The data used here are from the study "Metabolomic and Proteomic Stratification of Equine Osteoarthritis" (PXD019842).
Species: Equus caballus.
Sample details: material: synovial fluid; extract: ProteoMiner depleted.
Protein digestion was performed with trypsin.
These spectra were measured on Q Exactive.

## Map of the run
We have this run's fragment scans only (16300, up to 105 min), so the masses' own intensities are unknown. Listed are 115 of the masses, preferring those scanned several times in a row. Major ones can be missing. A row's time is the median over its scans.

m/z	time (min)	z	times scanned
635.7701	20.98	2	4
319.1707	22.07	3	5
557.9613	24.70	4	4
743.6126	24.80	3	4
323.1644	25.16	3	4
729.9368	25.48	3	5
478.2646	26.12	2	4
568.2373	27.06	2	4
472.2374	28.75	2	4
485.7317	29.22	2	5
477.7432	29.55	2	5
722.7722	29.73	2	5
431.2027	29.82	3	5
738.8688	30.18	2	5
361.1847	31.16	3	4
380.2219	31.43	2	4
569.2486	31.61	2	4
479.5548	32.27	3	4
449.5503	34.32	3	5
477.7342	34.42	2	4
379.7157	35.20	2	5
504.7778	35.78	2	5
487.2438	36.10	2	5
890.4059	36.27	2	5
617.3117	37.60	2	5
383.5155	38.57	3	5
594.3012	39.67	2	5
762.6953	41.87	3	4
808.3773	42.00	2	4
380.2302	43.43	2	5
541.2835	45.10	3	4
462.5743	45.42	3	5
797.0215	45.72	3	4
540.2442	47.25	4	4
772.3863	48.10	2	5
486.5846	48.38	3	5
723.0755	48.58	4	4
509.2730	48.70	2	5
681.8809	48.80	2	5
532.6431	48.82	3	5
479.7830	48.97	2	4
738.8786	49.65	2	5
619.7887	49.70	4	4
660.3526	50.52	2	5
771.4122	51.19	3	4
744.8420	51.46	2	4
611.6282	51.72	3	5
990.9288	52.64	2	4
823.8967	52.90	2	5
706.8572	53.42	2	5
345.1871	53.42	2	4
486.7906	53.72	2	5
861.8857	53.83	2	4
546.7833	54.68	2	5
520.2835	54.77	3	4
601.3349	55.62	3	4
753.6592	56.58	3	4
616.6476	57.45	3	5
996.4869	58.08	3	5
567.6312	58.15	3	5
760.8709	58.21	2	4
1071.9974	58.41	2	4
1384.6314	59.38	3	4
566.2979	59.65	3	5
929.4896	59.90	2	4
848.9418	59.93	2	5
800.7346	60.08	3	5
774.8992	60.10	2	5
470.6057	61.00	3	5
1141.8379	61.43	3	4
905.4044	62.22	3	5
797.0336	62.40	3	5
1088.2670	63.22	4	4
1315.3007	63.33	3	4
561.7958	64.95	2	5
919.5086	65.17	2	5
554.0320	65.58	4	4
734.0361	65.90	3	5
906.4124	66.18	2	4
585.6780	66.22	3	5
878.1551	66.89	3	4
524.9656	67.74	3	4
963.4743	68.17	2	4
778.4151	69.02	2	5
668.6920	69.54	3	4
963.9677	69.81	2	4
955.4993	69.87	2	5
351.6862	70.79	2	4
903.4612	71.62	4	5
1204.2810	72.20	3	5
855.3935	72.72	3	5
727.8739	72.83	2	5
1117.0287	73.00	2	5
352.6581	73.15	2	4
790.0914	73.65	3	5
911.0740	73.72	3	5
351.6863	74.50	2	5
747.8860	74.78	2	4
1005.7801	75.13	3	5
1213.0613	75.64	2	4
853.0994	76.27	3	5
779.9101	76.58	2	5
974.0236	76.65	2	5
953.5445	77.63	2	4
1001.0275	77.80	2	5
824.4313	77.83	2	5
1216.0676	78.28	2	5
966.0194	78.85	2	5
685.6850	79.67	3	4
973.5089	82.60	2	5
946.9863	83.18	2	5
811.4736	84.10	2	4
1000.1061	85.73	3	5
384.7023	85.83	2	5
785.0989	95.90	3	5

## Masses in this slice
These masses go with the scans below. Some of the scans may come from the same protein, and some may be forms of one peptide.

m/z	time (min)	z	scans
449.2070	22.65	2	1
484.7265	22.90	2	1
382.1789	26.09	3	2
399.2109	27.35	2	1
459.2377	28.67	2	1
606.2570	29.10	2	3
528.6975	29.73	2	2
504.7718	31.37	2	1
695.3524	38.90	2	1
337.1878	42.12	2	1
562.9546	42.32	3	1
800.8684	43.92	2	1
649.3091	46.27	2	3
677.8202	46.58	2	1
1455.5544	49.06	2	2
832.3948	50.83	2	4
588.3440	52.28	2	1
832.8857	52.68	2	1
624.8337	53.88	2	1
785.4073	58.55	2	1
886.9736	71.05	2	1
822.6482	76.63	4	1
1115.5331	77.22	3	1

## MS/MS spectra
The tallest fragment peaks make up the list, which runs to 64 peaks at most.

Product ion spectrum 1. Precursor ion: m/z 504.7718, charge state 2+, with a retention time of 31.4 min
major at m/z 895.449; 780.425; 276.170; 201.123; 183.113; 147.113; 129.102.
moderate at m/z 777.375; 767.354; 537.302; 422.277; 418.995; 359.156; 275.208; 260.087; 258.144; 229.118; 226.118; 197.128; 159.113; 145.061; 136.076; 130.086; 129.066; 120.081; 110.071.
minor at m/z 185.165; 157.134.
Sequence: LDGSVDFKK
Certainty: firm
Protein: Fibrinogen gamma chain (FGG, F6W2Y1)
Annotated peaks:
129.102 y1-H2O
201.123 a2
780.425 y7
895.449 y8
147.113 y1
276.170 internal FK
229.118 b2
422.277 y3
275.208 y2
120.081 F immonium
130.086 y1-NH3
359.156 internal DGSV
537.302 y4
145.061 internal GS
258.144 a3
260.087 internal DGS

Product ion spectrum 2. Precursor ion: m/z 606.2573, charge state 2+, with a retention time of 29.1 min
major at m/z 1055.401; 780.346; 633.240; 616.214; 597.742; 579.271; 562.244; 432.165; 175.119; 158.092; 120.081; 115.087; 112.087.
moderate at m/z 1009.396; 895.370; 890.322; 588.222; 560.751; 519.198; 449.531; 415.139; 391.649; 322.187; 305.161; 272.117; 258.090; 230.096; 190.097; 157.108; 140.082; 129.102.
Sequence: RC[Carbamidomethyl]DSNPC[Carbamidomethyl]FR
Certainty: firm
Protein: Thrombospondin-4 (THBS4, F7E0P3)
Annotated peaks:
597.742 prec-NH3^2
633.240 b5
175.119 y1
432.165 b3
120.081 F immonium
780.346 y6
112.087 R-NH3 immonium
1055.401 y8
579.271 y4
616.214 b5-NH3
562.244 y4-NH3
158.092 y1-NH3
157.108 y1-H2O
230.096 internal PC[Carbamidomethyl]-CO
305.161 y2-NH3
258.090 internal PC[Carbamidomethyl]
415.139 b3-NH3
890.322 b7
895.370 y7
322.187 y2
519.198 b4

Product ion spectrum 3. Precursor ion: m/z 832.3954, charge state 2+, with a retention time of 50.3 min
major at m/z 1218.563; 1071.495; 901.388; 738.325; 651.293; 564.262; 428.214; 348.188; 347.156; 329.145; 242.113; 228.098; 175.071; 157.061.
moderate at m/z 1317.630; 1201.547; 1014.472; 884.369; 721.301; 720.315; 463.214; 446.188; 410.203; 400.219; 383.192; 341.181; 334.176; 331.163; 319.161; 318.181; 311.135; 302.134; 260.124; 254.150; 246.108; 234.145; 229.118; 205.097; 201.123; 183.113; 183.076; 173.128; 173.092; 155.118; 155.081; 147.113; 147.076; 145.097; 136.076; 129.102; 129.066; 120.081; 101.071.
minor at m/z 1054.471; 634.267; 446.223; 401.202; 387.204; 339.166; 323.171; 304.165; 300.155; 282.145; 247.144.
Sequence: SSATVFGLYSSTDNSK
Certainty: firm
Protein: Thrombospondin-4 (THBS4, F7E0P3)
Annotated peaks:
329.145 b4-H2O
1218.563 y11
1071.495 y10
228.098 b3-H2O
738.325 y7
901.388 y8
175.071 b2
428.214 b5-H2O
348.188 y3
347.156 b4
651.293 y6
564.262 y5
157.061 b2-H2O
242.113 internal SAT-H2O
463.214 y4
136.076 Y immonium
120.081 F immonium
246.108 b3
173.128 internal TV-CO
173.092 internal AT
234.145 y2
147.076 a2
201.123 internal TV
1014.472 y9
318.181 internal FGL
155.081 internal AT-H2O
129.102 y1-H2O
147.113 y1
1317.630 y12
183.113 internal TV-H2O
205.097 internal FG
331.163 y3-NH3
720.315 y7-H2O
260.124 internal SAT
884.369 y8-NH3
334.176 internal GLY
145.097 internal AT-CO
446.188 y4-NH3
721.301 y7-NH3
319.161 a4
1054.471 y10-NH3
446.223 b5
304.165 internal VFG
247.144 internal VF
634.267 y6-NH3

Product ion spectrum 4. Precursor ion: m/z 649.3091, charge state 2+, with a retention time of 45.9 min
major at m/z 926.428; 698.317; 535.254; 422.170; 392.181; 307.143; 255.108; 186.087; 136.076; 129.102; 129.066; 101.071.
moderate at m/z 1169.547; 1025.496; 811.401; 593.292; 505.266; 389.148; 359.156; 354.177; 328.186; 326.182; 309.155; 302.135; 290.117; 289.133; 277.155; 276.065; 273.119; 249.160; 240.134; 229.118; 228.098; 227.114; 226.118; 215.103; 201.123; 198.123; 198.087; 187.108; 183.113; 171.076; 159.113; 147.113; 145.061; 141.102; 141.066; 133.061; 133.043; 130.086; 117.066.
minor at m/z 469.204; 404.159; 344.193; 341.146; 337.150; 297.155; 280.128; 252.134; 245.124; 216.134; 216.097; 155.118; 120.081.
Sequence: GAGSVDLYLDC[Carbamidomethyl]K
Certainty: firm
Protein: Thrombospondin-4 (THBS4, F7E0P3)
Annotated peaks:
307.143 y2
129.066 b2
101.071 a2
422.170 y3
926.428 y7
698.317 y5
255.108 b4-H2O
136.076 Y immonium
535.254 y4
392.181 internal DLY
129.102 y1-H2O
186.087 b3
811.401 y6
147.113 y1
273.119 b4
159.113 internal SV-CO
145.061 internal GS
229.118 internal DL
133.043 C(cam) immonium
289.133 y2-H2O
249.160 internal LY-CO
1025.496 y8
290.117 y2-NH3
117.066 internal GS-CO
201.123 internal DL-CO
277.155 internal LY
276.065 internal DC[Carbamidomethyl]
354.177 b5-H2O
130.086 y1-NH3
359.156 internal GSVD
187.108 internal SV
198.087 internal AGS-H2O
328.186 internal VDL
302.135 internal SVD
505.266 internal DLYL
1169.547 y10
215.103 internal VD
389.148 internal LDC[Carbamidomethyl]
404.159 y3-H2O
245.124 a4
469.204 b6-H2O
216.097 internal AGS

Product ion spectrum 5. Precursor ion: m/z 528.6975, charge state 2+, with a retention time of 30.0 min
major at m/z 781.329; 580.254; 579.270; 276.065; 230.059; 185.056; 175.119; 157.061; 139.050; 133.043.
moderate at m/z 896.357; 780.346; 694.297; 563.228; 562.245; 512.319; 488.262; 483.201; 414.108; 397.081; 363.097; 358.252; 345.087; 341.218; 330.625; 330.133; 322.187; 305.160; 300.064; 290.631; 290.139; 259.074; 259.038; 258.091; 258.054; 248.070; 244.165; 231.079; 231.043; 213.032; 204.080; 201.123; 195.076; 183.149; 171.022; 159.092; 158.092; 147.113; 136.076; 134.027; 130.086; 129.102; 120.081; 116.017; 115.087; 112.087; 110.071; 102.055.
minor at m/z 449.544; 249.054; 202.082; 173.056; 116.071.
Compared with scan 2, the neutral mass is about 155.12 Da lighter. Shared peaks include that scan's y1, y2 and y4.
Sequence: C[Carbamidomethyl]DSN[Deamidated]PC[Carbamidomethyl]FR
Certainty: fair
Protein: Thrombospondin-4 (THBS4, F7E0P3), if the peptide is right
Annotated peaks:
133.043 a1
781.329 y6
276.065 b2
175.119 y1
579.270 y4
322.187 y2
363.097 b3
896.357 y7
248.070 a2
120.081 F immonium
694.297 y5
345.087 b3-H2O
305.160 y2-NH3
258.054 b2-H2O
562.245 y4-NH3
158.092 y1-NH3
112.087 R-NH3 immonium
290.139 y4^2

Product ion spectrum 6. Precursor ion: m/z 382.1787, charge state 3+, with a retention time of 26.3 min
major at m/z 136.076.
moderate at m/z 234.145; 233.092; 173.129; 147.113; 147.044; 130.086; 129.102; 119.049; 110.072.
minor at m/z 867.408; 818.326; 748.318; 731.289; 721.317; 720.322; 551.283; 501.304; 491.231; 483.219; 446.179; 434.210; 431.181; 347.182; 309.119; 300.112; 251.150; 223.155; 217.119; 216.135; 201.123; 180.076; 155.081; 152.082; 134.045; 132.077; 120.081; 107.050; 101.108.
Sequence: YNC[Carbamidomethyl]RPGYSK
Certainty: firm
Protein: Complement component 4 binding protein alpha (C4BPA, A0A3Q2HVB6)
Annotated peaks:
136.076 Y immonium
129.102 y1-H2O
130.086 y1-NH3
147.113 y1
234.145 y2
217.119 y2-NH3
551.283 y5
216.135 y2-H2O
720.322 a6
491.231 y8^2
748.318 b6
434.210 y7^2
431.181 internal NC[Carbamidomethyl]R
155.081 internal PG
867.408 y7
101.108 K immonium
731.289 b6-NH3

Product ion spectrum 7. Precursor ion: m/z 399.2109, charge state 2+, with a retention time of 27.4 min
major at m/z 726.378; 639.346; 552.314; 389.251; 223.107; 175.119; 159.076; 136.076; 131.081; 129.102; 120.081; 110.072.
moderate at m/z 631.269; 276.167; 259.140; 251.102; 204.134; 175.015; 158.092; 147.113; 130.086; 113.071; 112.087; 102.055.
Sequence: ASSYLTR
Certainty: firm
Protein: Immmunoglobulin lambda light chain variable region (IGL, A0A0A1E470)
Annotated peaks:
136.076 Y immonium
389.251 y3
639.346 y5
175.119 y1
552.314 y4
131.081 a2
223.107 internal SY-CO
159.076 b2
726.378 y6
276.167 y2
251.102 internal SY
259.140 y2-NH3
158.092 y1-NH3
112.087 R-NH3 immonium

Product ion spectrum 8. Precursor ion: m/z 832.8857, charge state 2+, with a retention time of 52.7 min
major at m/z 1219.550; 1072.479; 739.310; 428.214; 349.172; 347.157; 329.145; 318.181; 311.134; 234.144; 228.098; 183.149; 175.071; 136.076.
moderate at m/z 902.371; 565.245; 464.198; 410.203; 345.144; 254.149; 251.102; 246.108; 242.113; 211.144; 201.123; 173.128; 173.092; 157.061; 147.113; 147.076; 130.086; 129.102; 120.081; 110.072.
Relative to scan 3, the neutral mass is about 0.98 Da heavier. Recurring here: scan 3's b2, b3, b4, y1 and y2. Shifted by that mass: that scan's y3 to 349.172, y4 to 464.198, y5 to 565.245, y7 to 739.310, y8 to 902.371.
Sequence: SSATVFGLYSSTDN[Deamidated]SK
Certainty: firm
Protein: Thrombospondin-4 (THBS4, F7E0P3)
Annotated peaks:
329.145 b4-H2O
234.144 y2
228.098 b3-H2O
349.172 y3
175.071 b2
1219.550 y11
136.076 Y immonium
428.214 b5-H2O
739.310 y7
318.181 internal FGL
347.157 b4
1072.479 y10
120.081 F immonium
157.061 b2-H2O
902.371 y8
246.108 b3
147.076 a2
173.128 internal TV-CO
129.102 y1-H2O
565.245 y5
201.123 internal TV
464.198 y4
147.113 y1
173.092 internal AT
251.102 internal YS
130.086 y1-NH3

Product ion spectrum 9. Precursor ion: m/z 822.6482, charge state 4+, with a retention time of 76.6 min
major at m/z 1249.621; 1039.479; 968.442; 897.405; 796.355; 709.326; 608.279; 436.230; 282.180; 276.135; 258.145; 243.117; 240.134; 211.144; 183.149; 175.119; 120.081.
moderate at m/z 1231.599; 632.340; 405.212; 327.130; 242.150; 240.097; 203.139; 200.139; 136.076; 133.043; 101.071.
Sequence: GSLFQVASLQDC[Carbamidomethyl]FLQQSEPLAATSTGDFNR
Certainty: good
Protein: Thrombospondin-4 (THBS4, F7E0P3)
Annotated peaks:
120.081 F immonium
608.279 y5
897.405 y8
183.149 internal PL-CO
709.326 y6
436.230 y3
796.355 y7
968.442 y9
1249.621 y12
211.144 internal PL
240.134 b3-H2O
282.180 internal PLA
1039.479 y10
276.135 y4^2
175.119 y1
258.145 b3
1231.599 y12-H2O
632.340 b6
101.071 Q immonium
242.150 internal LQ
133.043 C(cam) immonium
405.212 b4

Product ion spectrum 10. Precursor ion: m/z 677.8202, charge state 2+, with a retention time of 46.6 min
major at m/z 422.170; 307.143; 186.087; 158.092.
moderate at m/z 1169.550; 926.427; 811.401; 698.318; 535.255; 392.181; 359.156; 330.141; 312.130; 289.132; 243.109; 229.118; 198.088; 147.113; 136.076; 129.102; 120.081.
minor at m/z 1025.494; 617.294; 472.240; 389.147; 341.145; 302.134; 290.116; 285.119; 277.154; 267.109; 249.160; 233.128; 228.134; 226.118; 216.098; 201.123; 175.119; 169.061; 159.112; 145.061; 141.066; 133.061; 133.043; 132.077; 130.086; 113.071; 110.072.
Compared with scan 4, the neutral mass is about 57.02 Da heavier. Recurring here: that scan's y2, y3, y4, y5, y6, y7, y8 and y10. Moved by the same mass: that scan's b2 to 186.087, b3 to 243.109, b4 to 330.141.
Sequence: [Carbamidomethyl]-GAGSVDLYLDC[Carbamidomethyl]K
Certainty: fair
Protein: Thrombospondin-4 (THBS4, F7E0P3), if the peptide is right
Annotated peaks:
158.092 a2
186.087 b2
307.143 y2
422.170 y3
535.255 y4
136.076 Y immonium
698.318 y5
312.130 b4-H2O
129.102 y1-H2O
392.181 internal DLY
926.427 y7
1169.550 y10
147.113 y1
243.109 b3
811.401 y6
289.132 y2-H2O
198.088 internal AGS-H2O
359.156 internal GSVD
330.141 b4
229.118 internal DL
302.134 internal SVD
277.154 internal LY
290.116 y2-NH3
133.043 C(cam) immonium
249.160 internal LY-CO
1025.494 y8
130.086 y1-NH3
145.061 internal GS
201.123 internal DL-CO
389.147 internal LDC[Carbamidomethyl]
216.098 internal AGS

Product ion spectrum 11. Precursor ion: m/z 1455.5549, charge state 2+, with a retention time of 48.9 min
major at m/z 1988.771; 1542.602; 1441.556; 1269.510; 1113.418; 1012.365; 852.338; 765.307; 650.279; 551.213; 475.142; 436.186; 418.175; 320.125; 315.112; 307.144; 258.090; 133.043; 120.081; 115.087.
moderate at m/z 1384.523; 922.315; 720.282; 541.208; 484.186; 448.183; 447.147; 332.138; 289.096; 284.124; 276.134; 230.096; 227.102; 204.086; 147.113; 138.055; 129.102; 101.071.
Sequence: DGFQC[Carbamidomethyl]GPC[Carbamidomethyl]PEGYTGN[Deamidated]GVTC[Carbamidomethyl]SDVDEC[Carbamidomethyl]K
Certainty: firm
Protein: Thrombospondin-4 (THBS4, F7E0P3)
Annotated peaks:
120.081 F immonium
307.144 y2
1113.418 y9
551.213 y4
1269.510 y11
320.125 b3
315.112 internal C[Carbamidomethyl]GP
650.279 y5
1441.556 y13
418.175 y3-H2O
258.090 internal PC[Carbamidomethyl]
133.043 C(cam) immonium
1012.365 y8
436.186 y3
475.142 internal C[Carbamidomethyl]GPC[Carbamidomethyl]
765.307 y6
852.338 y7
1988.771 y18
1542.602 y14
147.113 y1
448.183 b4
101.071 Q immonium
284.124 internal PEG
922.315 b8
230.096 internal PC[Carbamidomethyl]-CO
541.208 internal PC[Carbamidomethyl]PEG
484.186 internal PC[Carbamidomethyl]PE
227.102 internal PE
1384.523 y12
276.134 internal FQ
129.102 y1-H2O
289.096 internal QC[Carbamidomethyl]

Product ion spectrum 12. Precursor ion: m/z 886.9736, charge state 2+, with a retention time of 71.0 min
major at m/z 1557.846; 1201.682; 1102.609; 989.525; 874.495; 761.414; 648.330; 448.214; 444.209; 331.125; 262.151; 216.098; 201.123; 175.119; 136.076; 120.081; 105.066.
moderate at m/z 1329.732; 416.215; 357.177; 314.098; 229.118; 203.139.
Sequence: SQDLQVIDLLTVGESR
Certainty: firm
Protein: Thrombospondin-3 (THBS3, A0A5F5PWI9)
Annotated peaks:
331.125 b3
1102.609 y10
216.098 b2
989.525 y9
1201.682 y11
874.495 y8
262.151 y2
648.330 y6
448.214 y4
761.414 y7
175.119 y1
201.123 internal TV
444.209 b4
1557.846 y14
1329.732 y12
229.118 internal DL
416.215 a4
314.098 b3-NH3
357.177 internal QDL

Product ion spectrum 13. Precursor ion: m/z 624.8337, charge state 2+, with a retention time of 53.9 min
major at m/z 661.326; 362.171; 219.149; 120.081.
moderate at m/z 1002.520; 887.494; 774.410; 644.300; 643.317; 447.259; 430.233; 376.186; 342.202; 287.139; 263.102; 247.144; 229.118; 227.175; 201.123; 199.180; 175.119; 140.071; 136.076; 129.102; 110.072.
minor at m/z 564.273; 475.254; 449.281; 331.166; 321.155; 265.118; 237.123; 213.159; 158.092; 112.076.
Sequence: VFDLLPSSSQR
Certainty: firm
Protein: Thrombospondin-4 (THBS4, F7E0P3)
Annotated peaks:
661.326 y6
362.171 b3
120.081 F immonium
219.149 a2
1002.520 y9
774.410 y7
376.186 internal FDL
175.119 y1
247.144 b2
229.118 internal DL
199.180 internal LL-CO
263.102 internal FD
342.202 internal DLL
887.494 y8
227.175 internal LL
643.317 y6-H2O
644.300 y6-NH3
447.259 a4
201.123 internal DL-CO
475.254 b4
331.166 y6^2
564.273 y5
158.092 y1-NH3

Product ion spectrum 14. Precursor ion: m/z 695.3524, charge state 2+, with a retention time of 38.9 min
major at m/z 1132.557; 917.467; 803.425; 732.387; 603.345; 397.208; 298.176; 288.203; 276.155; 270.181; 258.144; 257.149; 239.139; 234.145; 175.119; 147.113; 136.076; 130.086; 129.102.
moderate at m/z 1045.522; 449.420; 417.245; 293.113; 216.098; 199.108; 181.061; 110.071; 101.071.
Sequence: SGLSQNAESVELR
Certainty: firm
Protein: Thrombospondin-4 (THBS4, F7E0P3)
Annotated peaks:
917.467 y8
258.144 b3
603.345 y5
175.119 y1
732.387 y6
803.425 y7
288.203 y2
1132.557 y10
1045.522 y9
101.071 Q immonium
417.245 y3

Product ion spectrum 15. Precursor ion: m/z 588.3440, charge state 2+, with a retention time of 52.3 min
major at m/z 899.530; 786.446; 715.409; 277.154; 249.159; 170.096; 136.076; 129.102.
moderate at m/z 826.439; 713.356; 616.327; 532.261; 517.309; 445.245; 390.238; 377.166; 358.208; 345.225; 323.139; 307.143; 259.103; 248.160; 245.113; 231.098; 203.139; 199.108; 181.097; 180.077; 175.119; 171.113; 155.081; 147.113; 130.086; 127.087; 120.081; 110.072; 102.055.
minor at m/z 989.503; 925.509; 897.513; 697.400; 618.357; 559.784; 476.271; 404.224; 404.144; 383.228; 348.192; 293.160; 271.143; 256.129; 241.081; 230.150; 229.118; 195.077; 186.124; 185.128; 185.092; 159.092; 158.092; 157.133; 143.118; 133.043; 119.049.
Sequence: LYLAPTLAASR
Certainty: firm
Protein: C4a anaphylatoxin (LOC100059239, A0A9L0R7H5)
Annotated peaks:
136.076 Y immonium
249.159 a2
277.154 b2
715.409 y7
786.446 y8
899.530 y9
175.119 y1
390.238 b3
358.208 y7^2
199.108 internal PT
181.097 internal PT-H2O
517.309 y5
445.245 internal YLAP
171.113 internal PT-CO
404.224 y4
697.400 y7-H2O
185.128 internal LA
158.092 y1-NH3
348.192 internal YLA
618.357 y6
157.133 internal LA-CO
383.228 internal LAPT

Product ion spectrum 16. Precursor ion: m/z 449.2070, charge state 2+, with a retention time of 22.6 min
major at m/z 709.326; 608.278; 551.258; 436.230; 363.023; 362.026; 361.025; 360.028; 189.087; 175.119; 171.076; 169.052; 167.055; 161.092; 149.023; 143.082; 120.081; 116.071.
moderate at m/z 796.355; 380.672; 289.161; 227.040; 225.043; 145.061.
Compared with scan 9, the neutral mass is about 2390.16 Da lighter. Recurring here: that scan's y1, y3, y5, y6 and y7.
Sequence: TSTGDFNR
Certainty: firm
Protein: Thrombospondin-4 (THBS4, F7E0P3)
Annotated peaks:
161.092 a2
608.278 y5
709.326 y6
436.230 y3
189.087 b2
175.119 y1
551.258 y4
171.076 b2-H2O
120.081 F immonium
796.355 y7
289.161 y2

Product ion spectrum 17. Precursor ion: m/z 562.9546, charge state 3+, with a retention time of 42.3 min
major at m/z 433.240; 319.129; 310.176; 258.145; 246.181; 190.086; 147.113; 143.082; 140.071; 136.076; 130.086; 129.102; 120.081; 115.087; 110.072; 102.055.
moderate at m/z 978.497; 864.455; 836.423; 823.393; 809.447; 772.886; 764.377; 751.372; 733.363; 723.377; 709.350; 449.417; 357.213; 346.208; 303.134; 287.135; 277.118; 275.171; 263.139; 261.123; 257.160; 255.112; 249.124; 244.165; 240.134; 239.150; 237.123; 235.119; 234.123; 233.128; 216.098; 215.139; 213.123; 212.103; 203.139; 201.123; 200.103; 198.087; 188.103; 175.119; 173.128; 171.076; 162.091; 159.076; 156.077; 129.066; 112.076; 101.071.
Sequence: AATSRYTLNFESAQK
Certainty: firm
Protein: Versican core protein (VCAN, A0A5F5PVK6)
Annotated peaks:
129.102 y1-H2O
120.081 F immonium
147.113 y1
115.087 a2
136.076 Y immonium
102.055 E immonium
130.086 y1-NH3
433.240 y4
258.145 y2-NH3
143.082 b2
101.071 Q immonium
733.363 b7-H2O
257.160 y2-H2O
709.350 y6
751.372 b7
275.171 y2
772.886 y13^2
823.393 y7
346.208 y3
723.377 a7
978.497 b9
864.455 b8
287.135 internal SAQ
764.377 y13-NH3^2

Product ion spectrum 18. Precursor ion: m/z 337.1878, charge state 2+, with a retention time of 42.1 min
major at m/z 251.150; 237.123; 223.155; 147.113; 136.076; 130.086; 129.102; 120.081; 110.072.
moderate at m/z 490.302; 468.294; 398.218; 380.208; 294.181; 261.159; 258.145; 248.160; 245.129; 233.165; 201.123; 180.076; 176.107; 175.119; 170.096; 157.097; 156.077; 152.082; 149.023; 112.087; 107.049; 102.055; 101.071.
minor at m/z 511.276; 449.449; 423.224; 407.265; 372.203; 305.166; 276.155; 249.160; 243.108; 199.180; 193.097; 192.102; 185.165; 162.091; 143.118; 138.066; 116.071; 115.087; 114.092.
Sequence: no confident match

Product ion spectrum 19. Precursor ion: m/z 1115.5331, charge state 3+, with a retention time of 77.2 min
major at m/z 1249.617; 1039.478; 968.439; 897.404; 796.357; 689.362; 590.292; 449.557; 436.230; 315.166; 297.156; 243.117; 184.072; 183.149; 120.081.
Sequence: [Carbamidomethyl]-GSLFQVASLQDC[Carbamidomethyl]FLQQSEPLAATSTGDFNR
Certainty: tentative
Protein: Thrombospondin-4 (THBS4, F7E0P3), if the peptide is right
Annotated peaks:
1249.617 y12
297.156 b3-H2O
897.404 y8
968.439 y9
1039.478 y10
315.166 b3
120.081 F immonium
590.292 b5
184.072 b2-H2O
436.230 y3
689.362 b6
796.357 y7

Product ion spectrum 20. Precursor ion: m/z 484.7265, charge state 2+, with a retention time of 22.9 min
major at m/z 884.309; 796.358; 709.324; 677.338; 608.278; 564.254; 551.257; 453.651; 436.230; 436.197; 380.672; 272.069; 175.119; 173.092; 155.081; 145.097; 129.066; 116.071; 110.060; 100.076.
Relative to scan 16, this peptide measures about 71.04 Da heavier. Shared peaks include that scan's y1, y3, y4, y5, y6 and y7.
Sequence: ATSTGDFNR
Certainty: firm
Protein: Thrombospondin-4 (THBS4, F7E0P3)
Annotated peaks:
796.358 y7
145.097 a2
436.230 y3
608.278 y5
175.119 y1
173.092 b2
709.324 y6
155.081 b2-H2O
551.257 y4

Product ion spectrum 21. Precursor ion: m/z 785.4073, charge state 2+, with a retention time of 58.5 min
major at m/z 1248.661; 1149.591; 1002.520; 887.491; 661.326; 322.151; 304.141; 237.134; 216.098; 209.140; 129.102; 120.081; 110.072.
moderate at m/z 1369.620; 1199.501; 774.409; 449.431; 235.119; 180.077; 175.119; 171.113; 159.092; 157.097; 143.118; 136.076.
Relative to scan 13, the neutral mass is about 321.15 Da heavier. The peaks in common include that scan's y1, y6, y7, y8 and y9.
Sequence: SPHVFDLLPSSSQR
Certainty: firm
Protein: Thrombospondin-4 (THBS4, F7E0P3)
Annotated peaks:
110.072 H immonium
1149.591 y10
209.140 internal HV-CO
237.134 internal HV
661.326 y6
322.151 b3
304.141 b3-H2O
887.491 y8
1248.661 y11
120.081 F immonium
1002.520 y9
216.098 internal SQ
235.119 internal PH
157.097 a2
774.409 y7
175.119 y1

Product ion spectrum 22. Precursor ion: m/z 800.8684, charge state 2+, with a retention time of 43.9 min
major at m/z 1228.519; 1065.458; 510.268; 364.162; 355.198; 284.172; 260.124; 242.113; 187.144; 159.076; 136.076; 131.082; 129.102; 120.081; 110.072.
Sequence: SATLYDYYNPEHK
Certainty: firm
Protein: C4a anaphylatoxin (LOC100059239, A0A9L0R7H5)
Annotated peaks:
242.113 b3-H2O
136.076 Y immonium
260.124 b3
510.268 y4
110.072 H immonium
129.102 y1-H2O
159.076 b2
284.172 y2
131.082 a2
1228.519 y9
1065.458 y8
355.198 b4-H2O
364.162 internal PEH

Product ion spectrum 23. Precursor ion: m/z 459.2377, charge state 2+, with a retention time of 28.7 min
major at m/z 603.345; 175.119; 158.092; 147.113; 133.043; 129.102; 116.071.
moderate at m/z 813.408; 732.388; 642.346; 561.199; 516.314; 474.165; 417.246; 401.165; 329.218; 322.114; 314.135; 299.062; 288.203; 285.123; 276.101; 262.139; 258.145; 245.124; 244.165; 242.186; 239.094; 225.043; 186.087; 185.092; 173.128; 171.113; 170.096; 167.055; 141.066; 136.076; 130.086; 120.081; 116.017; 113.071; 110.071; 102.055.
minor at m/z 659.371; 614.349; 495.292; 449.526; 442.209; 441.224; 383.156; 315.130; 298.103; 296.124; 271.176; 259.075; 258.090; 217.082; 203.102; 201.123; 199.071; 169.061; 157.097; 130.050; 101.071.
Relative to scan 14, this peptide measures about 472.23 Da lighter. Shared peaks include scan 14's y1, y2, y3, y5 and y6.
Sequence: NAESVELR
Certainty: firm
Protein: Thrombospondin-4 (THBS4, F7E0P3)
Annotated peaks:
175.119 y1
158.092 a2
603.345 y5
102.055 E immonium
288.203 y2
732.388 y6
186.087 b2
417.246 y3
516.314 y4
169.061 b2-NH3
271.176 y2-NH3
315.130 b3
298.103 b3-NH3

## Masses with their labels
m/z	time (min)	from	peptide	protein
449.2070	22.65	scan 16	TSTGDFNR	THBS4
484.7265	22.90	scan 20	ATSTGDFNR	THBS4
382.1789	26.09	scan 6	YNC[Carbamidomethyl]RPGYSK	C4BPA
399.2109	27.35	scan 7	ASSYLTR	IGL
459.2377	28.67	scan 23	NAESVELR	THBS4
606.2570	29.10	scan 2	RC[Carbamidomethyl]DSNPC[Carbamidomethyl]FR	THBS4
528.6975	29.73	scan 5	C[Carbamidomethyl]DSN[Deamidated]PC[Carbamidomethyl]FR (uncertain)	THBS4, if the peptide is right
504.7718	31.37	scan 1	LDGSVDFKK	FGG
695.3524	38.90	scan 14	SGLSQNAESVELR	THBS4
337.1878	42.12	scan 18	unknown	-
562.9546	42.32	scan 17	AATSRYTLNFESAQK	VCAN
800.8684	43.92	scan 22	SATLYDYYNPEHK	C4a anaphylatoxin (A0A9L0R7H5)
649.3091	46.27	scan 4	GAGSVDLYLDC[Carbamidomethyl]K	THBS4
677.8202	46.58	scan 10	[Carbamidomethyl]-GAGSVDLYLDC[Carbamidomethyl]K (uncertain)	THBS4, if the peptide is right
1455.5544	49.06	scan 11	DGFQC[Carbamidomethyl]GPC[Carbamidomethyl]PEGYTGN[Deamidated]GVTC[Carbamidomethyl]SDVDEC[Carbamidomethyl]K	THBS4
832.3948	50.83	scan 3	SSATVFGLYSSTDNSK	THBS4
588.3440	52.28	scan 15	LYLAPTLAASR	C4a anaphylatoxin (A0A9L0R7H5)
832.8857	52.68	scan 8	SSATVFGLYSSTDN[Deamidated]SK	THBS4
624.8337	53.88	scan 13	VFDLLPSSSQR	THBS4
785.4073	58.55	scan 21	SPHVFDLLPSSSQR	THBS4
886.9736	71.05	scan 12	SQDLQVIDLLTVGESR	THBS3
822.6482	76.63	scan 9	GSLFQVASLQDC[Carbamidomethyl]FLQQSEPLAATSTGDFNR	THBS4
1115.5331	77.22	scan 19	[Carbamidomethyl]-GSLFQVASLQDC[Carbamidomethyl]FLQQSEPLAATSTGDFNR (only a guess)	THBS4, if the peptide is right

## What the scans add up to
- Scans 2, 3, 4, 8, 9, 11, 13, 14, 16, 20, 21 and 23: 11 peptides of Thrombospondin-4 (THBS4, F7E0P3). These scans cover residues 27-40, 70-85, 137-148, 161-173, 192-221, 289-297 and 306-331 of its 961 residues. Scans 5, 10 and 19 may belong here too.
- Scans 15 and 22: 2 peptides of C4a anaphylatoxin (LOC100059239, A0A9L0R7H5). These scans cover residues 1016-1026 and 1553-1565 of its 1744 residues.